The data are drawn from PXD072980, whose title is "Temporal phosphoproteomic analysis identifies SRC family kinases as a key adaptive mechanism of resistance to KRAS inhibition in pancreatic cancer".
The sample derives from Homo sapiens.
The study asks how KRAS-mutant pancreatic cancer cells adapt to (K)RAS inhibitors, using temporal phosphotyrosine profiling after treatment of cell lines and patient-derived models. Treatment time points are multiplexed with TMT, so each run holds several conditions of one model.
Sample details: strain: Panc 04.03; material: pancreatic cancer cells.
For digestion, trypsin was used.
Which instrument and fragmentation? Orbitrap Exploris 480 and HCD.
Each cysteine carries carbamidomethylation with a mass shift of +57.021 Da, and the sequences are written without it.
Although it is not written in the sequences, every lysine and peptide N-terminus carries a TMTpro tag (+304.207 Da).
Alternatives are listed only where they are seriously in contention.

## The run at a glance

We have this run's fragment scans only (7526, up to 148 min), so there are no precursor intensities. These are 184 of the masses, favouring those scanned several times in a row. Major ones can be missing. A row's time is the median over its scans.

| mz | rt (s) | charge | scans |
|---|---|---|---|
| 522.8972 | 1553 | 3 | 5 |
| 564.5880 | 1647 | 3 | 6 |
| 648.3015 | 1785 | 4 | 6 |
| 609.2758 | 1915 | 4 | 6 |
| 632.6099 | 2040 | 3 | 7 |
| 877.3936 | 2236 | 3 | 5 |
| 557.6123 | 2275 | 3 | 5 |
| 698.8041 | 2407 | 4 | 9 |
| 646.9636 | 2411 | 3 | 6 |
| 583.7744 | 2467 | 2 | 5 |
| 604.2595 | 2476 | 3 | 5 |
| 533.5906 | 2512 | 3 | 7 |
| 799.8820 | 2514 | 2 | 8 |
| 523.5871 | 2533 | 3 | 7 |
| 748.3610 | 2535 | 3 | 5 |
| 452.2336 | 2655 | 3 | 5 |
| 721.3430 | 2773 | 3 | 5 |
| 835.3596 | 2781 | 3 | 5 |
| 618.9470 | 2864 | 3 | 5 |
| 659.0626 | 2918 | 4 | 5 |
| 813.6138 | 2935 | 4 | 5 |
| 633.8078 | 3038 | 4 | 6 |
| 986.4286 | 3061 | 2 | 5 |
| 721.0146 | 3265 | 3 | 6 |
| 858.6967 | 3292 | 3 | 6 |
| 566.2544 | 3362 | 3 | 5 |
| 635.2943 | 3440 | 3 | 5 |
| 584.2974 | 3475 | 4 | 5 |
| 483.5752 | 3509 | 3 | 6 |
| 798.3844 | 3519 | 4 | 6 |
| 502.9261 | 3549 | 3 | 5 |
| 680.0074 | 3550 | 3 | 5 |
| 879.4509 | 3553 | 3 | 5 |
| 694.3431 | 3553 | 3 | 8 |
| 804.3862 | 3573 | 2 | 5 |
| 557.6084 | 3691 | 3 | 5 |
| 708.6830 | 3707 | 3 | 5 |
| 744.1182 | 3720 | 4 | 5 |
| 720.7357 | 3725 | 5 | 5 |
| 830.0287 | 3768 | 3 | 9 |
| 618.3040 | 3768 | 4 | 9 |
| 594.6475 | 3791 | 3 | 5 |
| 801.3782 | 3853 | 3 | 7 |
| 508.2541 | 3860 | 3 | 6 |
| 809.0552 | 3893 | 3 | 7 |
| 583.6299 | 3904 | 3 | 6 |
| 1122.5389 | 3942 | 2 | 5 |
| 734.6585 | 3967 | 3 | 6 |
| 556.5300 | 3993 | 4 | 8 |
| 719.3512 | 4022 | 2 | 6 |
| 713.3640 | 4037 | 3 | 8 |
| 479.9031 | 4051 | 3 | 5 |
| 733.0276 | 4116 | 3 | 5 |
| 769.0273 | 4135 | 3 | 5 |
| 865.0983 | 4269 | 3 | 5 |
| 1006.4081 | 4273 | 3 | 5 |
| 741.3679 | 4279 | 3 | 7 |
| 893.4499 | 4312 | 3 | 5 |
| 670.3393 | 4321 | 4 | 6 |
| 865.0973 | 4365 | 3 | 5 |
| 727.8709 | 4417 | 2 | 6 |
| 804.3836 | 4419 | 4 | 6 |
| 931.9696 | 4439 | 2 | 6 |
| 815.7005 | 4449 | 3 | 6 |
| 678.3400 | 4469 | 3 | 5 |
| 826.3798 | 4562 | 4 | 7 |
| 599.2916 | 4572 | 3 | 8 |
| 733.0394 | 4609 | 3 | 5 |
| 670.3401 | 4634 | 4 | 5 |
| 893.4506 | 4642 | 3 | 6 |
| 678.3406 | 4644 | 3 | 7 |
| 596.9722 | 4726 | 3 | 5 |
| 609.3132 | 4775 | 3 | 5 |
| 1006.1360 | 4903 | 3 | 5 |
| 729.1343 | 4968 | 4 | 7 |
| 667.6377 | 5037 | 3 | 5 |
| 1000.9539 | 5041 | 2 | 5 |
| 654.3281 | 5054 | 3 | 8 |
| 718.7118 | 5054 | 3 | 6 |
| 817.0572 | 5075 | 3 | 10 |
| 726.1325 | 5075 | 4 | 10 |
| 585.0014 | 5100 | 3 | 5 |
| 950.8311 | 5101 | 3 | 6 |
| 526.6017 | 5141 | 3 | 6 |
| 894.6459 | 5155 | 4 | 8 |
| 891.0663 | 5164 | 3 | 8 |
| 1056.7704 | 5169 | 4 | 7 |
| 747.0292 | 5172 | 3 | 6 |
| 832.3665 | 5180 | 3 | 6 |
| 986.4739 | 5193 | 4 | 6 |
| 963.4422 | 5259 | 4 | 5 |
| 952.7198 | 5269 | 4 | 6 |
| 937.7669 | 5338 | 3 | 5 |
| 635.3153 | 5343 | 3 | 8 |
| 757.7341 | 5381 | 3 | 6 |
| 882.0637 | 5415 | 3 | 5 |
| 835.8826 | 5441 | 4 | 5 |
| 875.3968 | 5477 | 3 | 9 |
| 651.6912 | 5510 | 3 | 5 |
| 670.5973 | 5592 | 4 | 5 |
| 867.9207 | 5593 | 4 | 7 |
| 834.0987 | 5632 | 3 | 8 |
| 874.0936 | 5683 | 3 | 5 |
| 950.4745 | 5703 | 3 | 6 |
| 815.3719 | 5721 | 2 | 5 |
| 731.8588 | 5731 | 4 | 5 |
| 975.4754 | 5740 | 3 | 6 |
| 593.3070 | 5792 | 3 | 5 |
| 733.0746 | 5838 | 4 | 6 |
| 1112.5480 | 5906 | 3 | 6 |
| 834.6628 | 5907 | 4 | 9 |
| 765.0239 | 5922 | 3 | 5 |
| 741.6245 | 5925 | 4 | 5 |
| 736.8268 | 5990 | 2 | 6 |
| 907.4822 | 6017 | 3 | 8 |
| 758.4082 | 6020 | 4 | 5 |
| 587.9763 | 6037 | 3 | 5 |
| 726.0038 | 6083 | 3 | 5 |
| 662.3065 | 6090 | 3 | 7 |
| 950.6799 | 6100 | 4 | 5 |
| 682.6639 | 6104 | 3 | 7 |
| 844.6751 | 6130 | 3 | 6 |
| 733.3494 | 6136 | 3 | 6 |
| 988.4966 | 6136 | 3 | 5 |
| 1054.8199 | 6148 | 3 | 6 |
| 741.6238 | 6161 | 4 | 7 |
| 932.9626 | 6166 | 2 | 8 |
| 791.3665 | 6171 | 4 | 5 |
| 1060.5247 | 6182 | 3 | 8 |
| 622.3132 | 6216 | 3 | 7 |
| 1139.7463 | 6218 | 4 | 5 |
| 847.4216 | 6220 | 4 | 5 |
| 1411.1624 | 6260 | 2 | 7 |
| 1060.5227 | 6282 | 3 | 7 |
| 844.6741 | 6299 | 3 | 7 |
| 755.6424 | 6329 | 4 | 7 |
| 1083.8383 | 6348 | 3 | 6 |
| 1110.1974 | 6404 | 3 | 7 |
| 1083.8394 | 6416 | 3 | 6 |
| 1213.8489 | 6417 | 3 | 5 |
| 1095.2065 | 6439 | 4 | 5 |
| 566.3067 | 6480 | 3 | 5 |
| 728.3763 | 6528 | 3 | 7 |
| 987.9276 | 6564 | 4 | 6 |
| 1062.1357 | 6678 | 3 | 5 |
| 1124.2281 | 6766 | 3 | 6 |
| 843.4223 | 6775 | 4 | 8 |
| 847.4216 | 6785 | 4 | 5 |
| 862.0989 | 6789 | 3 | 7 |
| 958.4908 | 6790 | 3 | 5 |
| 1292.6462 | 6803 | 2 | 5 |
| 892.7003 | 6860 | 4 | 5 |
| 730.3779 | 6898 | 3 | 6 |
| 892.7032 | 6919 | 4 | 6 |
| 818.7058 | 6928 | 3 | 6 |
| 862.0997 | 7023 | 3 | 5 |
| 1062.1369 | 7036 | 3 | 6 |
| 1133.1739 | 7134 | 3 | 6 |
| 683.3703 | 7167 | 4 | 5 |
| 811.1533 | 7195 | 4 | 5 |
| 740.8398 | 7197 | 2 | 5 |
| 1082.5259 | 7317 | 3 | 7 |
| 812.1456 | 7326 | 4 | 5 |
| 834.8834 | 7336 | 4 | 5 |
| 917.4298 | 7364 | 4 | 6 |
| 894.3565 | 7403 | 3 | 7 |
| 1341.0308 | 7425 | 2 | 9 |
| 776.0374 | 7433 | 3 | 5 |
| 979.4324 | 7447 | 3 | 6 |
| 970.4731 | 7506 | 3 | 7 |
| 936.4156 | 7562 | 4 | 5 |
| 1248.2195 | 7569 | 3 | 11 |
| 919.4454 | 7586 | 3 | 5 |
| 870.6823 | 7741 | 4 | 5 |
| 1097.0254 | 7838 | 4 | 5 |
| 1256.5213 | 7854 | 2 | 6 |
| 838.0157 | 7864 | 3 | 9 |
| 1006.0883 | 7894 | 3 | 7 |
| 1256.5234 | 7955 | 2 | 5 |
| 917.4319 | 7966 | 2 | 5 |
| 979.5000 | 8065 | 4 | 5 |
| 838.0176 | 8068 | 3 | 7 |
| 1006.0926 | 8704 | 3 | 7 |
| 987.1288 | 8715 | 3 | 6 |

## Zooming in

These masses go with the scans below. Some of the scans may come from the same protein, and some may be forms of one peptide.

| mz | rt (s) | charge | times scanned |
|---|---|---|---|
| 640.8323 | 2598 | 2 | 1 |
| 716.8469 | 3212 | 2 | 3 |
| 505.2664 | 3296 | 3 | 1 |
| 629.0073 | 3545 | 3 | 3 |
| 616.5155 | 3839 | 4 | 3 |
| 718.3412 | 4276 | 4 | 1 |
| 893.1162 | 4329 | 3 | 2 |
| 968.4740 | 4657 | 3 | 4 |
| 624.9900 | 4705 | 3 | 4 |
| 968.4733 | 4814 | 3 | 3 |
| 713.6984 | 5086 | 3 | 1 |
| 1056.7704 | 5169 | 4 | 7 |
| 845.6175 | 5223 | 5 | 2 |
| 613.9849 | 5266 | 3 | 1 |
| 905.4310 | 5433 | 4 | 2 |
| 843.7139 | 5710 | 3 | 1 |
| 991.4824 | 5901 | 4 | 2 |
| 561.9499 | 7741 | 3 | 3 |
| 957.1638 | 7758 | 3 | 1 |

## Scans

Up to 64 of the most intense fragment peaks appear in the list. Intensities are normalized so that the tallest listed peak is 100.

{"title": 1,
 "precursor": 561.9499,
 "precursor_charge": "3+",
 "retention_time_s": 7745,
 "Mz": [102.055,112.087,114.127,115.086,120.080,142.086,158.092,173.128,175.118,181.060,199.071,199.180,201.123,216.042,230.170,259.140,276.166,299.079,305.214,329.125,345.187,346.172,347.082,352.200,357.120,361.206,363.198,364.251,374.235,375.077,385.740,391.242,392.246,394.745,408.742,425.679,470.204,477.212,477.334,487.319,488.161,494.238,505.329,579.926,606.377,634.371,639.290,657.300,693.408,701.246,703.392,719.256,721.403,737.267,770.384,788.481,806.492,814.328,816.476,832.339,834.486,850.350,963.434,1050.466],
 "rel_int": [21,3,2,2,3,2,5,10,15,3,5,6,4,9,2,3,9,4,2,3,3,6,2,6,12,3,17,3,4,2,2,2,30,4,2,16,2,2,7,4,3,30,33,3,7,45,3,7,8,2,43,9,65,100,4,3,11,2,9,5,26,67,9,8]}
Assigned peaks:
| m/z | ion |
|---|---|
| 102.055 | imm. E |
| 112.087 | imm. R-NH3 |
| 158.092 | y1-NH3 |
| 173.128 | internal SL-CO |
| 175.118 | y1 |
| 201.123 | internal SL |
| 216.042 | imm. Y(ph) |
| 259.140 | y2-NH3 |
| 276.166 | y2 |
| 305.214 | whole tag |
| 329.125 | internal IY[+79.9663]-CO |
| 345.187 | y3-H2O |
| 346.172 | y3-NH3 |
| 347.082 | internal Y[+79.9663]M-CO |
| 357.120 | internal IY[+79.9663] |
| 363.198 | y3 |
| 364.251 | a1 |
| 375.077 | internal Y[+79.9663]M |
| 392.246 | b1 |
| 425.679 | y6²⁺ |
| 470.204 | internal LIY[+79.9663] |
| 477.212 | y4-NH3 |
| 477.334 | a2 |
| 487.319 | b2-H2O |
| 488.161 | internal IY[+79.9663]M |
| 494.238 | y4 |
| 505.329 | b2 |
| 606.377 | a3 |
| 634.371 | b3 |
| 693.408 | a4 |
| 703.392 | b4-H2O |
| 719.256 | y5-H2O |
| 721.403 | b4 |
| 737.267 | y5 |
| 806.492 | a5 |
| 816.476 | b5-H2O |
| 832.339 | y6-H2O |
| 834.486 | b5 |
| 850.350 | y6 |
| 963.434 | y7 |
| 1050.466 | y8 |
Assignment: SLESLIY[+79.9663]MSTR (99%)

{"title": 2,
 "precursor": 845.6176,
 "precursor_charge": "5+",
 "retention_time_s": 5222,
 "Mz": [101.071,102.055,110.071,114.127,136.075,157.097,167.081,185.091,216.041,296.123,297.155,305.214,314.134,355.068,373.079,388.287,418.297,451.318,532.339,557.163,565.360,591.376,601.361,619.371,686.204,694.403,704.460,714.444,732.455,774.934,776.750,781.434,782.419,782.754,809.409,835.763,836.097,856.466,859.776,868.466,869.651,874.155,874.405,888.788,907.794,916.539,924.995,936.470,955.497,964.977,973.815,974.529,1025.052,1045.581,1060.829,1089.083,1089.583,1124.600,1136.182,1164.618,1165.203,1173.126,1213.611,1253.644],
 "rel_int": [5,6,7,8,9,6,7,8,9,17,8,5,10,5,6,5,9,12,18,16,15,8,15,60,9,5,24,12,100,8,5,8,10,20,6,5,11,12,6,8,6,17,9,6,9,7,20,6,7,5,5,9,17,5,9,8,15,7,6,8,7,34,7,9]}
Assigned peaks:
| m/z | ion |
|---|---|
| 101.071 | imm. Q |
| 102.055 | imm. E |
| 110.071 | imm. H |
| 136.075 | imm. Y |
| 157.097 | internal PS-CO |
| 167.081 | internal PS-H2O |
| 185.091 | internal PS |
| 216.041 | imm. Y(ph) |
| 296.123 | internal PSE-H2O |
| 297.155 | internal PAQ |
| 305.214 | whole tag |
| 314.134 | internal PSE |
| 355.068 | internal EY[+79.9663]-H2O |
| 373.079 | internal EY[+79.9663] |
| 418.297 | b1 |
| 451.318 | y1 |
| 532.339 | b2 |
| 557.163 | internal PSEY[+79.9663] |
| 565.360 | y2 |
| 591.376 | a3 |
| 601.361 | b3-H2O |
| 619.371 | b3 |
| 686.204 | internal PSEY[+79.9663]E |
| 694.403 | y3 |
| 704.460 | a4 |
| 714.444 | b4-H2O |
| 732.455 | b4 |
| 774.934 | y11²⁺ |
| 781.434 | y4 |
| 782.419 | y18³⁺ |
| 782.754 | y18³⁺+i |
| 835.763 | y19³⁺ |
| 836.097 | y19³⁺+i |
| 856.466 | y12²⁺ |
| 868.466 | y5 |
| 916.539 | b6 |
| 924.995 | y13²⁺ |
| 936.470 | y23³⁺ |
| 955.497 | y6 |
| 974.529 | y14²⁺ |
| 1025.052 | y15²⁺ |
| 1045.581 | b7 |
| 1089.083 | y16²⁺ |
| 1089.583 | y16²⁺+i |
| 1124.600 | y17²⁺ |
| 1164.618 | y8-H2O |
| 1173.126 | y18²⁺ |
Assignment: LNSLPSEY[+79.9663]ESGSACPAQTVHYRPINLSSSENK (65%) or LNSLPSEYES[+79.9663]GSACPAQTVHYRPINLSSSENK (15%) or LNSLPSEYESGS[+79.9663]ACPAQTVHYRPINLSSSENK (15%)

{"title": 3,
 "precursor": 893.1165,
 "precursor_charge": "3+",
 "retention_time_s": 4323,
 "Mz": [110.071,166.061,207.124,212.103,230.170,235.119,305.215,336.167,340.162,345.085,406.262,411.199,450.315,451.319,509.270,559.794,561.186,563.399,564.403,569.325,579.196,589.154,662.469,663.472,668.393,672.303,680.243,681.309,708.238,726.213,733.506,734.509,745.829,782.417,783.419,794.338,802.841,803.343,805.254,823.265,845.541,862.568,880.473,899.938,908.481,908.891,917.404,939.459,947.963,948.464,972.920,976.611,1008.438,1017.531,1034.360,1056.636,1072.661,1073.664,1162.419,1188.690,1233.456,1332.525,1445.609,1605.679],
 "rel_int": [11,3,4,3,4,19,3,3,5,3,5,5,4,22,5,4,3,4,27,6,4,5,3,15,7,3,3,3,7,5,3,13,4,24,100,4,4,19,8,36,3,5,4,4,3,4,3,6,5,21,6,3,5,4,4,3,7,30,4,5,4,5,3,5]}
Assigned peaks: none made
Assignment: unassigned

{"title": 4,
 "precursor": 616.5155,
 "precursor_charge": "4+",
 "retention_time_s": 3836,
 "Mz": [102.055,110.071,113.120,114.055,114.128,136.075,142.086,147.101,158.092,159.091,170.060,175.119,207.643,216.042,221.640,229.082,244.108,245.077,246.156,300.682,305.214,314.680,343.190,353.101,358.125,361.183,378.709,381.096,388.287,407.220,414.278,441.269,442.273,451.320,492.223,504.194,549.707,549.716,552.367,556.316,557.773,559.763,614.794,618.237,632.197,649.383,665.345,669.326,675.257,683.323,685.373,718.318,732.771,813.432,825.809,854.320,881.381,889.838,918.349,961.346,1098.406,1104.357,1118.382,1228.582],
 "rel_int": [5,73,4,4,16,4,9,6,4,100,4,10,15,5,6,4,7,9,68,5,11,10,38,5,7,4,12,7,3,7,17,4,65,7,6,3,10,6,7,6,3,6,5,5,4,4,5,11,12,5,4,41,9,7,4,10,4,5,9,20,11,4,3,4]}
Assigned peaks:
| m/z | ion |
|---|---|
| 102.055 | imm. E |
| 110.071 | imm. H |
| 136.075 | imm. Y |
| 158.092 | y1-NH3 |
| 159.091 | imm. W |
| 175.119 | y1 |
| 216.042 | imm. Y(ph) |
| 221.640 | b1²⁺ |
| 244.108 | internal WG |
| 246.156 | y2 |
| 305.214 | whole tag |
| 314.680 | b2²⁺ |
| 343.190 | b3²⁺ |
| 353.101 | internal HY[+79.9663]-CO |
| 361.183 | y3 |
| 378.709 | b4²⁺ |
| 381.096 | internal HY[+79.9663] |
| 407.220 | b5²⁺ |
| 414.278 | a1 |
| 442.273 | b1 |
| 492.223 | y4 |
| 549.707 | y8²⁺ |
| 557.773 | b7²⁺ |
| 614.794 | b9²⁺ |
| 618.237 | y9²⁺ |
| 675.257 | y11²⁺ |
| 683.323 | b10²⁺ |
| 685.373 | b3 |
| 718.318 | y6 |
| 732.771 | y12²⁺ |
| 813.432 | b5 |
| 825.809 | y13²⁺ |
| 854.320 | y14²⁺ |
| 889.838 | y15²⁺ |
| 918.349 | y16²⁺ |
| 961.346 | y7 |
| 1098.406 | y8 |
| 1228.582 | b9 |
Assignment: HWGAGWDGGHHY[+79.9663]PEMDAR (99%)

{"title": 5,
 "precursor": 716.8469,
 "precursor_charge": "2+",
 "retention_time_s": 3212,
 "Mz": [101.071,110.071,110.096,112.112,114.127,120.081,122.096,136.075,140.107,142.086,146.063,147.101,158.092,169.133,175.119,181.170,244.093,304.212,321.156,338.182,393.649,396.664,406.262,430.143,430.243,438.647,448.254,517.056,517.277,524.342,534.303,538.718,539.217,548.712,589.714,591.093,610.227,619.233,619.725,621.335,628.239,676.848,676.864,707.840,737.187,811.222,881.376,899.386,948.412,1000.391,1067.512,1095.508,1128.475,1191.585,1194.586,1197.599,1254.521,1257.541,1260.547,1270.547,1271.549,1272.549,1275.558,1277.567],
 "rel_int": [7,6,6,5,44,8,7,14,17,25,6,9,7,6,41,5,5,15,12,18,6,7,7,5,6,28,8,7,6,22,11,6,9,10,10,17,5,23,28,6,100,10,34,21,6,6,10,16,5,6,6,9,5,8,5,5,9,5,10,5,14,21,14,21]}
Assigned peaks:
| m/z | ion |
|---|---|
| 136.075 | imm. Y |
| 158.092 | y1-NH3 |
| 175.119 | y1 |
| 321.156 | y2-NH3 |
| 338.182 | y2 |
| 406.262 | b1 |
| 517.277 | y4-NH3 |
| 534.303 | y4 |
| 621.335 | y5 |
| 707.840 | parent-H2O²⁺ |
| 881.376 | b4-H2O |
| 899.386 | b4 |
| 1067.512 | a6 |
| 1095.508 | b6 |
Assignment: TY[+79.9663]YSPVYR (60%) or TYY[+79.9663]SPVYR (35%)

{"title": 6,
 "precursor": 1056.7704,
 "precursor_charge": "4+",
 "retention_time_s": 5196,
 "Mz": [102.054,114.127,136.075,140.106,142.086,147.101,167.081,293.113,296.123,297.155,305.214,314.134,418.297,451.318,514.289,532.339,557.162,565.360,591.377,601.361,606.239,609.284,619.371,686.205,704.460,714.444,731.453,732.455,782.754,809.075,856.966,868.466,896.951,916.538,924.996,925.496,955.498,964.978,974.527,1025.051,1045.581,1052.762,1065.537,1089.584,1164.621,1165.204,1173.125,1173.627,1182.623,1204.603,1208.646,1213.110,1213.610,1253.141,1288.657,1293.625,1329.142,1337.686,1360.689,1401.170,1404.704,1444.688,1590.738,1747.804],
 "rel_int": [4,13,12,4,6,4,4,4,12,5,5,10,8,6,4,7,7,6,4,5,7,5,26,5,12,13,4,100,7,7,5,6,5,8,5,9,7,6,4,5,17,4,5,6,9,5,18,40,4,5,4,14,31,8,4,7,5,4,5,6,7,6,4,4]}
Assigned peaks:
| m/z | ion |
|---|---|
| 102.054 | imm. E |
| 136.075 | imm. Y |
| 293.113 | internal EY |
| 296.123 | internal PSE-H2O |
| 297.155 | internal PAQ |
| 305.214 | whole tag |
| 314.134 | internal PSE |
| 418.297 | b1 |
| 451.318 | y1 |
| 532.339 | b2 |
| 565.360 | y2 |
| 591.377 | a3 |
| 601.361 | b3-H2O |
| 606.239 | internal PSEYE |
| 619.371 | b3 |
| 704.460 | a4 |
| 714.444 | b4-H2O |
| 732.455 | b4 |
| 868.466 | y5 |
| 916.538 | b6 |
| 924.996 | y13²⁺ |
| 925.496 | y13²⁺+i |
| 955.498 | y6 |
| 974.527 | y14²⁺ |
| 1025.051 | y15²⁺ |
| 1045.581 | b7 |
| 1164.621 | y8-H2O |
| 1173.125 | y18²⁺ |
| 1173.627 | y18²⁺+i |
| 1182.623 | y8 |
| 1208.646 | b8 |
| 1253.141 | y19²⁺ |
| 1288.657 | y20²⁺ |
| 1337.686 | b9 |
| 1360.689 | y22²⁺ |
Assignment: LNSLPSEYES[+79.9663]GSACPAQTVHYRPINLSSSENK (75%) or LNSLPSEYESGS[+79.9663]ACPAQTVHYRPINLSSSENK (15%) or LNSLPSEY[+79.9663]ESGSACPAQTVHYRPINLSSSENK (5%)

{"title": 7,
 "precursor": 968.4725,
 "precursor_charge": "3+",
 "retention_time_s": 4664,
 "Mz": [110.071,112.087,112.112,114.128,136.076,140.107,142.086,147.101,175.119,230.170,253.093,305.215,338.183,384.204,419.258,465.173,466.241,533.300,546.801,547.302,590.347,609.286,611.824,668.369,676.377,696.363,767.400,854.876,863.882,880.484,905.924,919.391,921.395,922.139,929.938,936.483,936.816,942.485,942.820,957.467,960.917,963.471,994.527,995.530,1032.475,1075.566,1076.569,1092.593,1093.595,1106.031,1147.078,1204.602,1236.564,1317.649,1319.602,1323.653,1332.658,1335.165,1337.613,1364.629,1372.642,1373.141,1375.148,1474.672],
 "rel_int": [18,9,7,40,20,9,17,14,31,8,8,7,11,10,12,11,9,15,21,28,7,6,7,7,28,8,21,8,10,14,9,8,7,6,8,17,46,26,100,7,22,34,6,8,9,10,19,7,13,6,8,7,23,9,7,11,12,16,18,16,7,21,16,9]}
Assigned peaks:
| m/z | ion |
|---|---|
| 112.087 | imm. R-NH3 |
| 136.076 | imm. Y |
| 175.119 | y1 |
| 305.215 | whole tag |
| 338.183 | y2 |
| 419.258 | b1 |
| 466.241 | y3 |
| 533.300 | b2 |
| 546.801 | y8²⁺ |
| 547.302 | y8²⁺+i |
| 668.369 | a3 |
| 676.377 | y5 |
| 696.363 | b3 |
| 767.400 | b4 |
| 880.484 | b5 |
| 994.527 | b6 |
| 995.530 | b6+i |
| 1075.566 | y8-NH3 |
| 1092.593 | y8 |
| 1204.602 | y9-NH3 |
Assignment: NNYALNTTATY[+79.9663]AEPYRPIQYR (55%) or NNYALNT[+79.9663]TATYAEPYRPIQYR (20%) or NNYALNTT[+79.9663]ATYAEPYRPIQYR (15%) or NNYALNTTAT[+79.9663]YAEPYRPIQYR (10%)

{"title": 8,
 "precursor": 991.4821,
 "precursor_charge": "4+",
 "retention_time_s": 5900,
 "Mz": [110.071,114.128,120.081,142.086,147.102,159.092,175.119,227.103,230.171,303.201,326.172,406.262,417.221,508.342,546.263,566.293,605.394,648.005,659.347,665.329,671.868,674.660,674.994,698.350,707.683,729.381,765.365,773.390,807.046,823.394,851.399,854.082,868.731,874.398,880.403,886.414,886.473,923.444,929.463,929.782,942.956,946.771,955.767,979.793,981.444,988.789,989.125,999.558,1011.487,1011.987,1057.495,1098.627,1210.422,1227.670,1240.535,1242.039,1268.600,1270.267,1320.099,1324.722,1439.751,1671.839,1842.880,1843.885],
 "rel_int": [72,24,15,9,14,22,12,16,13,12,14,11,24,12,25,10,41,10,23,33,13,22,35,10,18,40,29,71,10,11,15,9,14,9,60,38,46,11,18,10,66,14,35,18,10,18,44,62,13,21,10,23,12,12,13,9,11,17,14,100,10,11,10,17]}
Assigned peaks:
| m/z | ion |
|---|---|
| 110.071 | imm. H |
| 175.119 | y1 |
| 227.103 | internal PE |
| 326.172 | internal PEV |
| 406.262 | b1 |
| 417.221 | y3 |
| 546.263 | y4 |
| 566.293 | b2 |
| 659.347 | y5 |
| 671.868 | b7²⁺ |
| 674.660 | b12³⁺ |
| 674.994 | b12³⁺+i |
| 707.683 | b13³⁺ |
| 729.381 | b8²⁺ |
| 773.390 | y6 |
| 823.394 | b5 |
| 874.398 | y23³⁺ |
| 880.403 | b19³⁺ |
| 886.414 | b10²⁺ |
| 886.473 | y7 |
| 942.956 | b11²⁺ |
| 955.767 | b21³⁺ |
| 988.789 | b22³⁺ |
| 989.125 | b22³⁺+i |
| 999.558 | y8 |
| 1011.487 | b12²⁺ |
| 1011.987 | b12²⁺+i |
| 1098.627 | y9 |
| 1227.670 | y10 |
| 1320.099 | b19²⁺ |
| 1324.722 | y11 |
| 1439.751 | y12 |
| 1842.880 | y17 |
| 1843.885 | y17+i |
Assignment: TCAGESKDY[+79.9663]ALHVGDGSSDPEVLLNIENQR (99%)

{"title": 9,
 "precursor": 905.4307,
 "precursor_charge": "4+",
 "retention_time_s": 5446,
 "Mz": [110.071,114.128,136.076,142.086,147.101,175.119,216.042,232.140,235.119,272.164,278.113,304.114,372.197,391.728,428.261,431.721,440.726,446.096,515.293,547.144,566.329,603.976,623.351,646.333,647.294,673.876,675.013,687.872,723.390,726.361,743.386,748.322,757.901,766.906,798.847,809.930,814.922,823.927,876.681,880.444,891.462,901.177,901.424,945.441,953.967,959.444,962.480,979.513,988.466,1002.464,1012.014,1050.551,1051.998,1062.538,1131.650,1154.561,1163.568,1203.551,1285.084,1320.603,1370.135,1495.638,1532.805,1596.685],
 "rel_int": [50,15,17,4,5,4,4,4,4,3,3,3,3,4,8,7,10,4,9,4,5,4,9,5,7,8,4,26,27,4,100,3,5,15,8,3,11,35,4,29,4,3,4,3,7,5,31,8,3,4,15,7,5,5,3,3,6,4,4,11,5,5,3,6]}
Assigned peaks:
| m/z | ion |
|---|---|
| 110.071 | imm. H |
| 136.076 | imm. Y |
| 175.119 | y1 |
| 216.042 | imm. Y(ph) |
| 232.140 | y2 |
| 235.119 | internal HP |
| 278.113 | internal NY |
| 304.114 | internal TSD |
| 372.197 | y7²⁺ |
| 428.261 | y4 |
| 431.721 | y8-H2O²⁺ |
| 440.726 | y8²⁺ |
| 446.096 | internal SDY[+79.9663] |
| 515.293 | y5 |
| 547.144 | internal TSDY[+79.9663] |
| 566.329 | b7²⁺ |
| 623.351 | b8²⁺ |
| 646.333 | y6 |
| 647.294 | y11²⁺ |
| 687.872 | b9²⁺ |
| 723.390 | b10²⁺ |
| 726.361 | y7-NH3 |
| 743.386 | y7 |
| 748.322 | y13²⁺ |
| 757.901 | b11-H2O²⁺ |
| 766.906 | b11²⁺ |
| 798.847 | y14²⁺ |
| 814.922 | b12-H2O²⁺ |
| 823.927 | b12²⁺ |
| 880.444 | y8 |
| 901.177 | parent-NH3⁴⁺ |
| 901.424 | parent-NH3⁴⁺+i |
| 953.967 | b14-NH3²⁺ |
| 959.444 | b22³⁺ |
| 962.480 | b14²⁺ |
| 979.513 | y9 |
| 1012.014 | b15²⁺ |
| 1050.551 | y10 |
| 1062.538 | b16²⁺ |
| 1131.650 | b7 |
| 1154.561 | b18-H2O²⁺ |
| 1163.568 | b18²⁺ |
| 1285.084 | b19²⁺ |
| 1320.603 | b20²⁺ |
| 1370.135 | b21²⁺ |
| 1495.638 | y13 |
| 1532.805 | b11 |
| 1596.685 | y14 |
Assignment: ERPISMINEASNYNVTSDY[+79.9663]AVHPMSPVGR (99%)

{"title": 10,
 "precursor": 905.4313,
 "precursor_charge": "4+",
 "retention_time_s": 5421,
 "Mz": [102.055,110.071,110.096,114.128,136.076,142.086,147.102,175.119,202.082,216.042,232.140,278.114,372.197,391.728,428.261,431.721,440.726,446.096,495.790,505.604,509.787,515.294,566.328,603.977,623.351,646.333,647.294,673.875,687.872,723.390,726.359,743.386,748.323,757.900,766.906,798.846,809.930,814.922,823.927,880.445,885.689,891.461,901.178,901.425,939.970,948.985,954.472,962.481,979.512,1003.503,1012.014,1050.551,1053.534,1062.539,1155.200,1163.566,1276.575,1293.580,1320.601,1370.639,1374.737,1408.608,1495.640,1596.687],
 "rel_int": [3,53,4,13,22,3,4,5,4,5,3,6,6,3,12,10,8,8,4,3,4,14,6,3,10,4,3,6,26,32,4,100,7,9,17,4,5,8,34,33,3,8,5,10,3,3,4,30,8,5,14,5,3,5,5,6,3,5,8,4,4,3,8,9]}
The same precursor as scan 9 and at about the same time. Shared peaks include scan 9's y8²⁺, y9, y10, y11²⁺, y13, y13²⁺, y14 and y14²⁺.
Assigned peaks:
| m/z | ion |
|---|---|
| 102.055 | imm. E |
| 110.071 | imm. H |
| 136.076 | imm. Y |
| 175.119 | y1 |
| 202.082 | internal SN |
| 216.042 | imm. Y(ph) |
| 232.140 | y2 |
| 278.114 | internal NY |
| 372.197 | y7²⁺ |
| 428.261 | y4 |
| 431.721 | y8-H2O²⁺ |
| 440.726 | y8²⁺ |
| 446.096 | internal SDY[+79.9663] |
| 509.787 | b6²⁺ |
| 515.294 | y5 |
| 566.328 | b7²⁺ |
| 623.351 | b8²⁺ |
| 646.333 | y6 |
| 647.294 | y11²⁺ |
| 687.872 | b9²⁺ |
| 723.390 | b10²⁺ |
| 726.359 | y7-NH3 |
| 743.386 | y7 |
| 748.323 | y13²⁺ |
| 757.900 | b11-H2O²⁺ |
| 766.906 | b11²⁺ |
| 798.846 | y14²⁺ |
| 814.922 | b12-H2O²⁺ |
| 823.927 | b12²⁺ |
| 880.445 | y8 |
| 901.178 | parent-NH3⁴⁺ |
| 901.425 | parent-NH3⁴⁺+i |
| 962.481 | b14²⁺ |
| 979.512 | y9 |
| 1003.503 | b15-NH3²⁺ |
| 1012.014 | b15²⁺ |
| 1050.551 | y10 |
| 1053.534 | b16-H2O²⁺ |
| 1062.539 | b16²⁺ |
| 1163.566 | b18²⁺ |
| 1293.580 | y11 |
| 1320.601 | b20²⁺ |
| 1374.737 | b9 |
| 1408.608 | y12 |
| 1495.640 | y13 |
| 1596.687 | y14 |
Assignment: ERPISMINEASNYNVTSDY[+79.9663]AVHPMSPVGR (99%)

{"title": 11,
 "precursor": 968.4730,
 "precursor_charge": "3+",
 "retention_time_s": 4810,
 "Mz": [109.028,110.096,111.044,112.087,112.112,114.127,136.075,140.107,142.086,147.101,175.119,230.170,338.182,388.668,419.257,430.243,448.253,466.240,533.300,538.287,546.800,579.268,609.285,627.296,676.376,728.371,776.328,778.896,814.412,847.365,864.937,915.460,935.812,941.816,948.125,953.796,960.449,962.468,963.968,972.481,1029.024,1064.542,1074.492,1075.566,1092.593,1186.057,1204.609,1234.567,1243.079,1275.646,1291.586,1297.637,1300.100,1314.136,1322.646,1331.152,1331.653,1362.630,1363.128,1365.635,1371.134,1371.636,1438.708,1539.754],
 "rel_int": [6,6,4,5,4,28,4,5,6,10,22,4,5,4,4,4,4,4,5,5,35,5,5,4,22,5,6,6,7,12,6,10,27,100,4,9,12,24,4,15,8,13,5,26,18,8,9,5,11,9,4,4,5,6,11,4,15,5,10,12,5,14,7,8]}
Assigned peaks:
| m/z | ion |
|---|---|
| 112.087 | imm. R-NH3 |
| 136.075 | imm. Y |
| 175.119 | y1 |
| 338.182 | y2 |
| 419.257 | b1 |
| 466.240 | y3 |
| 533.300 | b2 |
| 538.287 | y8-NH3²⁺ |
| 546.800 | y8²⁺ |
| 676.376 | y5 |
| 728.371 | y11²⁺ |
| 776.328 | b3 |
| 778.896 | y12²⁺ |
| 814.412 | y13²⁺ |
| 847.365 | b4 |
| 864.937 | y14²⁺ |
| 915.460 | y15²⁺ |
| 935.812 | parent-H3PO4³⁺ |
| 960.449 | b5 |
| 962.468 | parent-H2O³⁺ |
| 963.968 | y16-NH3²⁺ |
| 972.481 | y16²⁺ |
| 1029.024 | y17²⁺ |
| 1064.542 | y18²⁺ |
| 1074.492 | b6 |
| 1075.566 | y8-NH3 |
| 1092.593 | y8 |
| 1186.057 | y19²⁺ |
| 1204.609 | y9-NH3 |
| 1234.567 | y20-NH3²⁺ |
| 1243.079 | y20²⁺ |
| 1275.646 | y10-NH3 |
| 1438.708 | y11-NH3 |
| 1539.754 | y12-NH3 |
Assignment: NNY[+79.9663]ALNTTATYAEPYRPIQYR (99%)

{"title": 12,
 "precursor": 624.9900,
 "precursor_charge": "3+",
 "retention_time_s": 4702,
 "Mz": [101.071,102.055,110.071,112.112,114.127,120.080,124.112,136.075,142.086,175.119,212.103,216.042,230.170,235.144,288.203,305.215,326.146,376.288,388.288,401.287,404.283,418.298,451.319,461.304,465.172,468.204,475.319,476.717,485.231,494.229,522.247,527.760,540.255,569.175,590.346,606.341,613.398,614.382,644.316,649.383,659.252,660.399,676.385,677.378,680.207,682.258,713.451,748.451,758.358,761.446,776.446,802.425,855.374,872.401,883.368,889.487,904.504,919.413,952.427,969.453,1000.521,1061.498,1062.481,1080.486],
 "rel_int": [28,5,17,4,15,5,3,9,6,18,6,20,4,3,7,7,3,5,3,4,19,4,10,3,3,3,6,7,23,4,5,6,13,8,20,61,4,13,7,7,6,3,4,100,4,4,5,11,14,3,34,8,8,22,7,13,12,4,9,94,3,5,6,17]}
Assigned peaks:
| m/z | ion |
|---|---|
| 101.071 | imm. Q |
| 136.075 | imm. Y |
| 175.119 | y1 |
| 212.103 | internal PN |
| 216.042 | imm. Y(ph) |
| 288.203 | y2 |
| 305.215 | whole tag |
| 326.146 | internal PNN |
| 376.288 | a1 |
| 401.287 | y3 |
| 404.283 | b1 |
| 476.717 | y7-NH3²⁺ |
| 485.231 | y7²⁺ |
| 569.175 | internal PNNY[+79.9663] |
| 606.341 | b3 |
| 644.316 | y4 |
| 649.383 | a4 |
| 677.378 | b4 |
| 682.258 | internal PNNY[+79.9663]L |
| 748.451 | a5 |
| 758.358 | y5 |
| 776.446 | b5 |
| 855.374 | y6-NH3 |
| 872.401 | y6 |
| 904.504 | b6 |
| 952.427 | y7-NH3 |
| 969.453 | y7 |
| 1080.486 | y8-NH3 |
Assignment: VSDAVQPNNY[+79.9663]LIR (99%)

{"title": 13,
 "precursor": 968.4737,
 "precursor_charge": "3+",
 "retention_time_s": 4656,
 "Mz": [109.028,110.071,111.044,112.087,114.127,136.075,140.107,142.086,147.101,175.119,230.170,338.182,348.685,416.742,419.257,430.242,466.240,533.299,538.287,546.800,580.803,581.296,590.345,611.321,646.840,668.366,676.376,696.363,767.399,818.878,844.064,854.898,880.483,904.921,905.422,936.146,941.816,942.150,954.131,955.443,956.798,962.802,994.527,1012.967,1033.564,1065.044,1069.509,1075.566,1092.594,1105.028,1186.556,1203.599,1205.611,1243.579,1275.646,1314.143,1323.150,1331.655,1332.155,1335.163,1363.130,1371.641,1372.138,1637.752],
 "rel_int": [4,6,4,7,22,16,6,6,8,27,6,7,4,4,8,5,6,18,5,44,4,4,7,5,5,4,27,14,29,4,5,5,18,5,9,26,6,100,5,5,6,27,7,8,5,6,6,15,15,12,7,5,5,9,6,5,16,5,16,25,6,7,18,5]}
Same precursor as scan 11, but 3 min earlier. A modification may sit on another residue here, which would move the fragments between the two sites. Shared peaks include scan 11's b1, b2, y1, y2, y3, y5, y8 and y8²⁺.
Assigned peaks:
| m/z | ion |
|---|---|
| 112.087 | imm. R-NH3 |
| 136.075 | imm. Y |
| 175.119 | y1 |
| 338.182 | y2 |
| 416.742 | y6²⁺ |
| 419.257 | b1 |
| 466.240 | y3 |
| 533.299 | b2 |
| 538.287 | y8-NH3²⁺ |
| 546.800 | y8²⁺ |
| 611.321 | y9²⁺ |
| 646.840 | y10²⁺ |
| 668.366 | a3 |
| 676.376 | y5 |
| 696.363 | b3 |
| 767.399 | b4 |
| 818.878 | y12²⁺ |
| 880.483 | b5 |
| 904.921 | y14²⁺ |
| 905.422 | y14²⁺+i |
| 955.443 | y15²⁺ |
| 962.802 | parent-NH3³⁺ |
| 994.527 | b6 |
| 1075.566 | y8-NH3 |
| 1092.594 | y8 |
| 1275.646 | y10-NH3 |
Assignment: NNYALNTTATY[+79.9663]AEPYRPIQYR (90%) or NNYALNTTAT[+79.9663]YAEPYRPIQYR (5%)

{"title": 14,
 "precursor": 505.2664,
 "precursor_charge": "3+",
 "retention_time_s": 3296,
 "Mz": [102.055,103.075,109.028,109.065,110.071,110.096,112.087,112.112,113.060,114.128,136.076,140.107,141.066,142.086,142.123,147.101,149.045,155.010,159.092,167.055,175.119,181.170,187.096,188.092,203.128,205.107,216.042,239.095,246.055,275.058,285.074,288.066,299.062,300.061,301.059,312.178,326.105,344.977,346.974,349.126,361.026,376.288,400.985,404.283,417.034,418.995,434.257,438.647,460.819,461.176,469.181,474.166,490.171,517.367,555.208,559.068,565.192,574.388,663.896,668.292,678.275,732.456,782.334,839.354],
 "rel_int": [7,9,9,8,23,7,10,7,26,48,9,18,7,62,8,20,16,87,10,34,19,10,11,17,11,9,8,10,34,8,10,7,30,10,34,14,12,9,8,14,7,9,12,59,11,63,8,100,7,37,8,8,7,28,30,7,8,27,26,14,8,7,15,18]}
Assigned peaks:
| m/z | ion |
|---|---|
| 110.071 | imm. H |
| 112.087 | imm. R-NH3 |
| 136.076 | imm. Y |
| 175.119 | y1 |
| 216.042 | imm. Y(ph) |
| 312.178 | y2 |
| 376.288 | a1 |
| 404.283 | b1 |
| 517.367 | b2 |
| 555.208 | y3 |
| 574.388 | b3 |
| 668.292 | y4 |
| 732.456 | b5 |
| 782.334 | y5 |
| 839.354 | y6 |
Assignment: VLGTGNLY[+79.9663]HR (99%)

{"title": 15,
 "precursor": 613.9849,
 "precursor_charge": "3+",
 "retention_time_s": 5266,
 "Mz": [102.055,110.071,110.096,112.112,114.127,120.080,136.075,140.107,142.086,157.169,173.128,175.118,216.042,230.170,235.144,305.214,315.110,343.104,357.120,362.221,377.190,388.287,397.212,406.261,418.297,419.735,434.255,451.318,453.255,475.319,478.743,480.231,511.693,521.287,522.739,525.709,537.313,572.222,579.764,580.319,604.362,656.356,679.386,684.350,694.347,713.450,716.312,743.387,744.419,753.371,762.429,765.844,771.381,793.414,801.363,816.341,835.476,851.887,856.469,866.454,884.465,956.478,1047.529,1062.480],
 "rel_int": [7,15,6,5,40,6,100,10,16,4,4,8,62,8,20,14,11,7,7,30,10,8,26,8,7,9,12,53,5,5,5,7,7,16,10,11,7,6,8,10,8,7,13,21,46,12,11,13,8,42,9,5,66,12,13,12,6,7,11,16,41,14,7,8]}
Assigned peaks:
| m/z | ion |
|---|---|
| 102.055 | imm. E |
| 136.075 | imm. Y |
| 216.042 | imm. Y(ph) |
| 305.214 | whole tag |
| 315.110 | internal VY[+79.9663]-CO |
| 343.104 | internal VY[+79.9663] |
| 397.212 | y3²⁺ |
| 406.261 | a1 |
| 434.255 | b1 |
| 451.318 | y1 |
| 478.743 | y4²⁺ |
| 521.287 | b2 |
| 656.356 | a3 |
| 684.350 | b3 |
| 694.347 | y2 |
| 743.387 | a4 |
| 753.371 | b4-H2O |
| 771.381 | b4 |
| 793.414 | y3 |
| 856.469 | a5 |
| 866.454 | b5-H2O |
| 884.465 | b5 |
| 956.478 | y4 |
| 1047.529 | b6 |
Assignment: ESYSIYVY[+79.9663]K (99%)

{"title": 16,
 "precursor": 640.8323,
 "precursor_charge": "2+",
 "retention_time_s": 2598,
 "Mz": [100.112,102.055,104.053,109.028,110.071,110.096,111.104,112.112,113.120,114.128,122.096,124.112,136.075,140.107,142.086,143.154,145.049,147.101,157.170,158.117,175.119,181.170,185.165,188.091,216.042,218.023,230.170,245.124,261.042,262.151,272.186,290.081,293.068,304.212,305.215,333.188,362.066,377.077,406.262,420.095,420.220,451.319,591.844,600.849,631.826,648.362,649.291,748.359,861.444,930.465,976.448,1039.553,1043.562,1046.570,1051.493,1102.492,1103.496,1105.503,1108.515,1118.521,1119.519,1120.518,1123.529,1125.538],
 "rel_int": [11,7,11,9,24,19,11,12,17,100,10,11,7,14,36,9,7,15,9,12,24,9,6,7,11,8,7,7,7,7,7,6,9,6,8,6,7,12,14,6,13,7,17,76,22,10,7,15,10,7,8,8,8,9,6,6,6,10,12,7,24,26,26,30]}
Assigned peaks:
| m/z | ion |
|---|---|
| 136.075 | imm. Y |
| 175.119 | y1 |
| 216.042 | imm. Y(ph) |
| 245.124 | y2-NH3 |
| 262.151 | y2 |
| 305.215 | whole tag |
| 333.188 | y3 |
| 406.262 | b1 |
| 420.220 | y4 |
| 591.844 | parent-H3PO4²⁺ |
| 631.826 | parent-H2O²⁺ |
| 649.291 | b2 |
| 748.359 | b3 |
| 861.444 | b4 |
| 930.465 | b5-H2O |
Assignment: TY[+79.9663]VISASR (99%)

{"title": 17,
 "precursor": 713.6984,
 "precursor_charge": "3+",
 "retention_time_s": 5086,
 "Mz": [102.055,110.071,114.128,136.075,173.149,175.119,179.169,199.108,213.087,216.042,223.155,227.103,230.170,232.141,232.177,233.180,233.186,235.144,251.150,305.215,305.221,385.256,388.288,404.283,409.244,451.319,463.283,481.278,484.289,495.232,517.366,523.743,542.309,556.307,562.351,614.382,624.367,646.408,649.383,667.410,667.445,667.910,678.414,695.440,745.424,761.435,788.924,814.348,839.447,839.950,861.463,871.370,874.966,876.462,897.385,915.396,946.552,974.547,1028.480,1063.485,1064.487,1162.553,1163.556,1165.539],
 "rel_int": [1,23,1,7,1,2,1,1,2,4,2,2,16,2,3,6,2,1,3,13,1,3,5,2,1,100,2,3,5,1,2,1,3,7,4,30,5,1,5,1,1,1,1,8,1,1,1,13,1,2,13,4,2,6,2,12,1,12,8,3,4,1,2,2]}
Assigned peaks:
| m/z | ion |
|---|---|
| 102.055 | imm. E |
| 110.071 | imm. H |
| 136.075 | imm. Y |
| 175.119 | y1 |
| 216.042 | imm. Y(ph) |
| 232.141 | y2 |
| 305.215 | whole tag |
| 463.283 | b2 |
| 556.307 | b8²⁺ |
| 562.351 | b3 |
| 649.383 | b4 |
| 814.348 | y6 |
| 861.463 | b6 |
| 897.385 | y7-H2O |
| 915.396 | y7 |
| 946.552 | a7 |
| 974.547 | b7 |
| 1028.480 | y8 |
| 1165.539 | y9 |
Assignment: SAVSPDLHITPIY[+79.9663]EGR (99%)

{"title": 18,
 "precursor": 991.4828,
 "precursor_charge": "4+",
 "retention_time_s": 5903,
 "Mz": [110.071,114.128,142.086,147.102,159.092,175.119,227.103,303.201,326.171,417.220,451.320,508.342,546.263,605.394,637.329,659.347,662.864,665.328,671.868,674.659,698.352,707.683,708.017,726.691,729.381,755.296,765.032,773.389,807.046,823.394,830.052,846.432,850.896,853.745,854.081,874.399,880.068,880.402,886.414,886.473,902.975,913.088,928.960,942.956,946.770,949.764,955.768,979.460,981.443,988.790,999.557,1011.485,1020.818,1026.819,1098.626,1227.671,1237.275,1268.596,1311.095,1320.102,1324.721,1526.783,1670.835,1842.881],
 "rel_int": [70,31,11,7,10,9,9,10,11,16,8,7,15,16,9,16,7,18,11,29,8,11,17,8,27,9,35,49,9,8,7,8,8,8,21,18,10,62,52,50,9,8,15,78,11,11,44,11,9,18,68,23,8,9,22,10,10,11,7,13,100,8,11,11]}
Same precursor as scan 8 and at about the same time. Shared peaks include scan 8's y6, y7, y8, y9, y10, y11, y17 and y23³⁺.
Assigned peaks:
| m/z | ion |
|---|---|
| 110.071 | imm. H |
| 175.119 | y1 |
| 227.103 | internal PE |
| 326.171 | internal PEV |
| 417.220 | y3 |
| 546.263 | y4 |
| 637.329 | b3 |
| 659.347 | y5 |
| 662.864 | y11²⁺ |
| 671.868 | b7²⁺ |
| 674.659 | b12³⁺ |
| 707.683 | b13³⁺ |
| 708.017 | b13³⁺+i |
| 726.691 | b14³⁺ |
| 729.381 | b8²⁺ |
| 765.032 | b15³⁺ |
| 773.389 | y6 |
| 823.394 | b5 |
| 850.896 | b9²⁺ |
| 874.399 | y23³⁺ |
| 880.402 | b19³⁺ |
| 886.414 | b10²⁺ |
| 886.473 | y7 |
| 942.956 | b11²⁺ |
| 955.768 | b21³⁺ |
| 988.790 | b22³⁺ |
| 999.557 | y8 |
| 1011.485 | b12²⁺ |
| 1098.626 | y9 |
| 1227.671 | y10 |
| 1311.095 | y23²⁺ |
| 1320.102 | b19²⁺ |
| 1324.721 | y11 |
| 1526.783 | y13 |
| 1670.835 | y15 |
| 1842.881 | y17 |
Assignment: TCAGESKDY[+79.9663]ALHVGDGSSDPEVLLNIENQR (99%)

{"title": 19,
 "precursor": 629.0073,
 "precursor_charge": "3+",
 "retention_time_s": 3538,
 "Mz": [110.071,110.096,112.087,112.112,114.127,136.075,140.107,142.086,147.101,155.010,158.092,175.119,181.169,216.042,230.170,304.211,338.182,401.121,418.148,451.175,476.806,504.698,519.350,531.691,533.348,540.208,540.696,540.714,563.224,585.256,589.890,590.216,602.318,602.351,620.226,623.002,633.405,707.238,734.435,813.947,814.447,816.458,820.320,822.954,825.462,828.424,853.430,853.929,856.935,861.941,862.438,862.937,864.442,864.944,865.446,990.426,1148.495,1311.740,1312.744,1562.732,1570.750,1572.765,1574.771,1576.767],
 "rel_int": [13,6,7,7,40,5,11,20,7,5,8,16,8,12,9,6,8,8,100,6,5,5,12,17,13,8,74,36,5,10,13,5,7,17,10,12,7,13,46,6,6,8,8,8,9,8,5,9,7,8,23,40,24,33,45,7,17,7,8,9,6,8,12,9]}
Assigned peaks:
| m/z | ion |
|---|---|
| 112.087 | imm. R-NH3 |
| 136.075 | imm. Y |
| 158.092 | y1-NH3 |
| 175.119 | y1 |
| 216.042 | imm. Y(ph) |
| 401.121 | y2-NH3 |
| 418.148 | y2 |
| 476.806 | b4²⁺ |
| 533.348 | b5²⁺ |
| 589.890 | b6²⁺ |
| 623.002 | parent-H2O³⁺ |
| 633.405 | b7²⁺ |
| 707.238 | y5 |
| 734.435 | b9²⁺ |
| 820.320 | y6 |
| 990.426 | y8 |
| 1148.495 | y10 |
Assignment: KGTGLLSSDY[+79.9663]R (99%)

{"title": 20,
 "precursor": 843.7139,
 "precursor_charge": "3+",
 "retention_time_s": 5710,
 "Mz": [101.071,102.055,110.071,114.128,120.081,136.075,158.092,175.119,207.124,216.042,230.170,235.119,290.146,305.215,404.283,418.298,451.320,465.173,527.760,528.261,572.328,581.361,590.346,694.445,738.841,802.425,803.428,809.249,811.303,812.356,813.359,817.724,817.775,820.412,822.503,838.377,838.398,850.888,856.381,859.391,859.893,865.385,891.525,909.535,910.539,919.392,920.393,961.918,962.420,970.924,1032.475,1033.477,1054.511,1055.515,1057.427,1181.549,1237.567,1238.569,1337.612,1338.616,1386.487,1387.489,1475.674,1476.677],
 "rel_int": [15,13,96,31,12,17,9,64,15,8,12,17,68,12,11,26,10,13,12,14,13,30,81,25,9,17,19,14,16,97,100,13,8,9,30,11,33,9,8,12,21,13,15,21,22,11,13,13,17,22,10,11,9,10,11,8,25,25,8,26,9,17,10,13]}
Assigned peaks:
| m/z | ion |
|---|---|
| 101.071 | imm. Q |
| 102.055 | imm. E |
| 110.071 | imm. H |
| 120.081 | imm. F |
| 136.075 | imm. Y |
| 158.092 | y1-NH3 |
| 175.119 | y1 |
| 216.042 | imm. Y(ph) |
| 290.146 | y2 |
| 305.215 | whole tag |
| 418.298 | b1 |
| 572.328 | b7²⁺ |
| 581.361 | b2 |
| 694.445 | b3 |
| 809.249 | internal PHSY[+79.9663]ED |
| 812.356 | y6 |
| 813.359 | y6+i |
| 822.503 | b4 |
| 859.391 | b11²⁺ |
| 859.893 | b11²⁺+i |
| 891.525 | b5-H2O |
| 909.535 | b5 |
| 910.539 | b5+i |
| 1386.487 | y10 |
Assignment: LYLQSPHSY[+79.9663]EDPYFDDR (98%)

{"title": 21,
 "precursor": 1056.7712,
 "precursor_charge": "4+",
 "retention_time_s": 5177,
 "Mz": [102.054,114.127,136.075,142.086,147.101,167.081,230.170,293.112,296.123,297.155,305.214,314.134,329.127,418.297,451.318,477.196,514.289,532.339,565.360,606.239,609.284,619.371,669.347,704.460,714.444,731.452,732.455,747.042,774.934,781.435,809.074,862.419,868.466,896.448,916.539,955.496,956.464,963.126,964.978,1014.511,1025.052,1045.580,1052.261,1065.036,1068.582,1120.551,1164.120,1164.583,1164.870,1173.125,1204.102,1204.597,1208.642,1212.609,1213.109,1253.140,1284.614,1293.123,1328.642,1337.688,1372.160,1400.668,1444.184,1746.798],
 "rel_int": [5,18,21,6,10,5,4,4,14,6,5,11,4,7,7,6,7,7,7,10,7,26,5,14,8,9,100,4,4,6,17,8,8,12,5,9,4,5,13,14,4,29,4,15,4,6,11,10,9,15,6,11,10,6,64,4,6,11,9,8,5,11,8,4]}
Assigned peaks:
| m/z | ion |
|---|---|
| 102.054 | imm. E |
| 136.075 | imm. Y |
| 293.112 | internal EY |
| 296.123 | internal PSE-H2O |
| 297.155 | internal PAQ |
| 305.214 | whole tag |
| 314.134 | internal PSE |
| 329.127 | internal ACP |
| 418.297 | b1 |
| 451.318 | y1 |
| 477.196 | internal PSEY |
| 532.339 | b2 |
| 565.360 | y2 |
| 606.239 | internal PSEYE |
| 619.371 | b3 |
| 704.460 | a4 |
| 714.444 | b4-H2O |
| 732.455 | b4 |
| 774.934 | y11²⁺ |
| 781.435 | y4 |
| 809.074 | y18³⁺ |
| 862.419 | y19³⁺ |
| 868.466 | y5 |
| 896.448 | y12²⁺ |
| 916.539 | b6 |
| 955.496 | y6 |
| 956.464 | y13-NH3²⁺ |
| 963.126 | y23³⁺ |
| 964.978 | y13²⁺ |
| 1014.511 | y14²⁺ |
| 1045.580 | b7 |
| 1052.261 | parent-H2O⁴⁺ |
| 1065.036 | y15²⁺ |
| 1068.582 | y7 |
| 1120.551 | y16-NH3²⁺ |
| 1164.583 | y17²⁺ |
| 1164.870 | y28³⁺ |
| 1204.102 | y18-H2O²⁺ |
| 1204.597 | y18-NH3²⁺ |
| 1208.642 | b8 |
| 1213.109 | y18²⁺ |
| 1284.614 | y19-NH3²⁺ |
| 1293.123 | y19²⁺ |
| 1328.642 | y20²⁺ |
| 1337.688 | b9 |
| 1372.160 | y21²⁺ |
| 1400.668 | y22²⁺ |
| 1444.184 | y23²⁺ |
| 1746.798 | y28²⁺ |
Assignment: LNSLPSEYESGSACPAQTVHY[+79.9663]RPINLSSSENK (99%)

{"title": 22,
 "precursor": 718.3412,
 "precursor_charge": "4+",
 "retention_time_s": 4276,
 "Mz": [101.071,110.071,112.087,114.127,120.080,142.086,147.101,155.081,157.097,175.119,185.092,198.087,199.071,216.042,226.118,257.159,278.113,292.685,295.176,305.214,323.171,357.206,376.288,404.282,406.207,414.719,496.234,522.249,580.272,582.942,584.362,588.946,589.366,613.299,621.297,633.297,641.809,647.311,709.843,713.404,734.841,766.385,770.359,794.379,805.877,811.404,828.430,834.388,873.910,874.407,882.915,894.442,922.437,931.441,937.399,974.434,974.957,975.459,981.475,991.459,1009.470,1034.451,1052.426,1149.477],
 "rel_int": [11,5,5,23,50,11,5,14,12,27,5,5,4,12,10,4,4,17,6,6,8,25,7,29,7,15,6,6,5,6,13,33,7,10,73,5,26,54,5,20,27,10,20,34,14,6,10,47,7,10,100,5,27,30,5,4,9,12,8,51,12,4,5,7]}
Assigned peaks:
| m/z | ion |
|---|---|
| 101.071 | imm. Q |
| 112.087 | imm. R-NH3 |
| 120.080 | imm. F |
| 155.081 | internal PG |
| 157.097 | internal SP-CO |
| 175.119 | y1 |
| 185.092 | internal SP |
| 216.042 | imm. Y(ph) |
| 226.118 | internal PGA |
| 292.685 | y5²⁺ |
| 305.214 | whole tag |
| 323.171 | internal PPGA |
| 357.206 | y6²⁺ |
| 376.288 | a1 |
| 404.282 | b1 |
| 406.207 | y7-NH3²⁺ |
| 414.719 | y7²⁺ |
| 584.362 | y5 |
| 588.946 | y19³⁺ |
| 613.299 | y12²⁺ |
| 621.297 | y20³⁺ |
| 633.297 | y13-NH3²⁺ |
| 641.809 | y13²⁺ |
| 647.311 | b2 |
| 713.404 | y6 |
| 734.841 | y15²⁺ |
| 766.385 | a3 |
| 770.359 | y16²⁺ |
| 794.379 | b3 |
| 805.877 | y17²⁺ |
| 811.404 | y7-NH3 |
| 828.430 | y7 |
| 834.388 | y18²⁺ |
| 873.910 | y19-H2O²⁺ |
| 874.407 | y19-NH3²⁺ |
| 882.915 | y19²⁺ |
| 894.442 | a4 |
| 922.437 | b4 |
| 931.441 | y20²⁺ |
| 974.957 | y21²⁺ |
| 975.459 | y21²⁺+i |
| 981.475 | a5 |
| 991.459 | b5-H2O |
| 1009.470 | b5 |
Assignment: VY[+79.9663]FQSPPGAAGEGPGGADDEGPVRR (99%)

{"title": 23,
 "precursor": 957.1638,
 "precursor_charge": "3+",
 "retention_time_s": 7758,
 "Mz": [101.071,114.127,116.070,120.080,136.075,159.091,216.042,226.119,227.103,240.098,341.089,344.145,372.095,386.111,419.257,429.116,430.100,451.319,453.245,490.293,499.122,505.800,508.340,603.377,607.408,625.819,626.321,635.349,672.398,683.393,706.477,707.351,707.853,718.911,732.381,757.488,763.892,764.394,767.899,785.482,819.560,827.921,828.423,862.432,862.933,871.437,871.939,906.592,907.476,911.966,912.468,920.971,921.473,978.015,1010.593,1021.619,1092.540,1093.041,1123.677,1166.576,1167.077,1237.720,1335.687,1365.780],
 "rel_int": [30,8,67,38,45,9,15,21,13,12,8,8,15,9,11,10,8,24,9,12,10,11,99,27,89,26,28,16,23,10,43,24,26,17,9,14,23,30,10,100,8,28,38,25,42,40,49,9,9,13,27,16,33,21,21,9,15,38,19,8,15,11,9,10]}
Assigned peaks:
| m/z | ion |
|---|---|
| 101.071 | imm. Q |
| 136.075 | imm. Y |
| 216.042 | imm. Y(ph) |
| 386.111 | internal AAY[+79.9663] |
| 419.257 | b1 |
| 430.100 | internal AY[+79.9663]D |
| 451.319 | y1 |
| 453.245 | internal PQLN |
| 490.293 | b2 |
| 508.340 | y2 |
| 603.377 | b3 |
| 607.408 | y3 |
| 672.398 | b4-H3PO4 |
| 706.477 | y4 |
| 767.899 | y11²⁺ |
| 785.482 | b5-H3PO4 |
| 819.560 | y5 |
| 906.592 | y6 |
| 1010.593 | b7-H3PO4 |
| 1021.619 | y7 |
| 1123.677 | b8-H3PO4 |
| 1237.720 | b9-H3PO4 |
| 1335.687 | b9 |
| 1365.780 | b10-H3PO4 |
Assignment: NAIS[+79.9663]LPQLNQAAY[+79.9663]DSLVVGK (99%)

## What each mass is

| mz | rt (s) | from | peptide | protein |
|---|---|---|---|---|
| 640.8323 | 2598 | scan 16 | TY[+79.9663]VISASR | KIF14 |
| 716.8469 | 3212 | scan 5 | TY[+79.9663]YSPVYR (site uncertain) | PKP4 |
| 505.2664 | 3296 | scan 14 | VLGTGNLY[+79.9663]HR | KIF14 |
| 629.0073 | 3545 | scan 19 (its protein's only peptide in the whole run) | KGTGLLSSDY[+79.9663]R | ZC3HAV1 (rests on one peptide) |
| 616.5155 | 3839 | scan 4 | HWGAGWDGGHHY[+79.9663]PEMDAR | CDC42EP1 |
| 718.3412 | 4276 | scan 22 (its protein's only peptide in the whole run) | VY[+79.9663]FQSPPGAAGEGPGGADDEGPVRR | PPP1R14B (rests on one peptide) |
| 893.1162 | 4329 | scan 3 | unknown | - |
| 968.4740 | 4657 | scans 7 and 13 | NNYALNTTATY[+79.9663]AEPYRPIQYR (site uncertain) | PKP4 |
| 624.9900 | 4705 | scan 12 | VSDAVQPNNY[+79.9663]LIR | PKP4 |
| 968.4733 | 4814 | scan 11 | NNY[+79.9663]ALNTTATYAEPYRPIQYR | PKP4 |
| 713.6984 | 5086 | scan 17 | SAVSPDLHITPIY[+79.9663]EGR | PKP4 |
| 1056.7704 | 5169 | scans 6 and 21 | LNSLPSEYESGSACPAQTVHY[+79.9663]RPINLSSSENK | PLEKHA5 |
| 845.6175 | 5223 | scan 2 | LNSLPSEY[+79.9663]ESGSACPAQTVHYRPINLSSSENK (site uncertain) | PLEKHA5 |
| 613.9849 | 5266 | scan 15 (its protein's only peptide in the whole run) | ESYSIYVY[+79.9663]K | H2BC11 (or a close relative) (rests on one peptide) |
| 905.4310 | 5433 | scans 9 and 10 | ERPISMINEASNYNVTSDY[+79.9663]AVHPMSPVGR | PLEKHA5 |
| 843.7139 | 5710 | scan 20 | LYLQSPHSY[+79.9663]EDPYFDDR | PKP4 |
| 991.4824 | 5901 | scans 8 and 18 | TCAGESKDY[+79.9663]ALHVGDGSSDPEVLLNIENQR | SVIL |
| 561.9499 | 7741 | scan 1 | SLESLIY[+79.9663]MSTR | SCEL |
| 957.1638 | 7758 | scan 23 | NAIS[+79.9663]LPQLNQAAY[+79.9663]DSLVVGK | CDC42EP1 |

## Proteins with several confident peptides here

- Scans 2, 6, 9, 10 and 21: 2 peptides of Pleckstrin homology domain-containing family A member 5 (PLEKHA5, Q9HAU0). These scans cover residues 116-144 and 346-377 of its 1116 residues.
- Scans 4 and 23: 2 peptides of Cdc42 effector protein 1 (CDC42EP1, Q00587). These scans cover residues 118-137 and 320-337 of its 391 residues.
- Scans 5, 7, 11, 12, 13, 17 and 20: 5 peptides of Plakophilin-4 (PKP4, Q99569). These scans cover residues 105-117, 403-426, 468-488 and 1131-1147 of its 1192 residues.
- Scans 14 and 16: 2 peptides of Kinesin-like protein KIF14 (KIF14, Q15058). These scans cover residues 66-73 and 248-257 of its 1648 residues.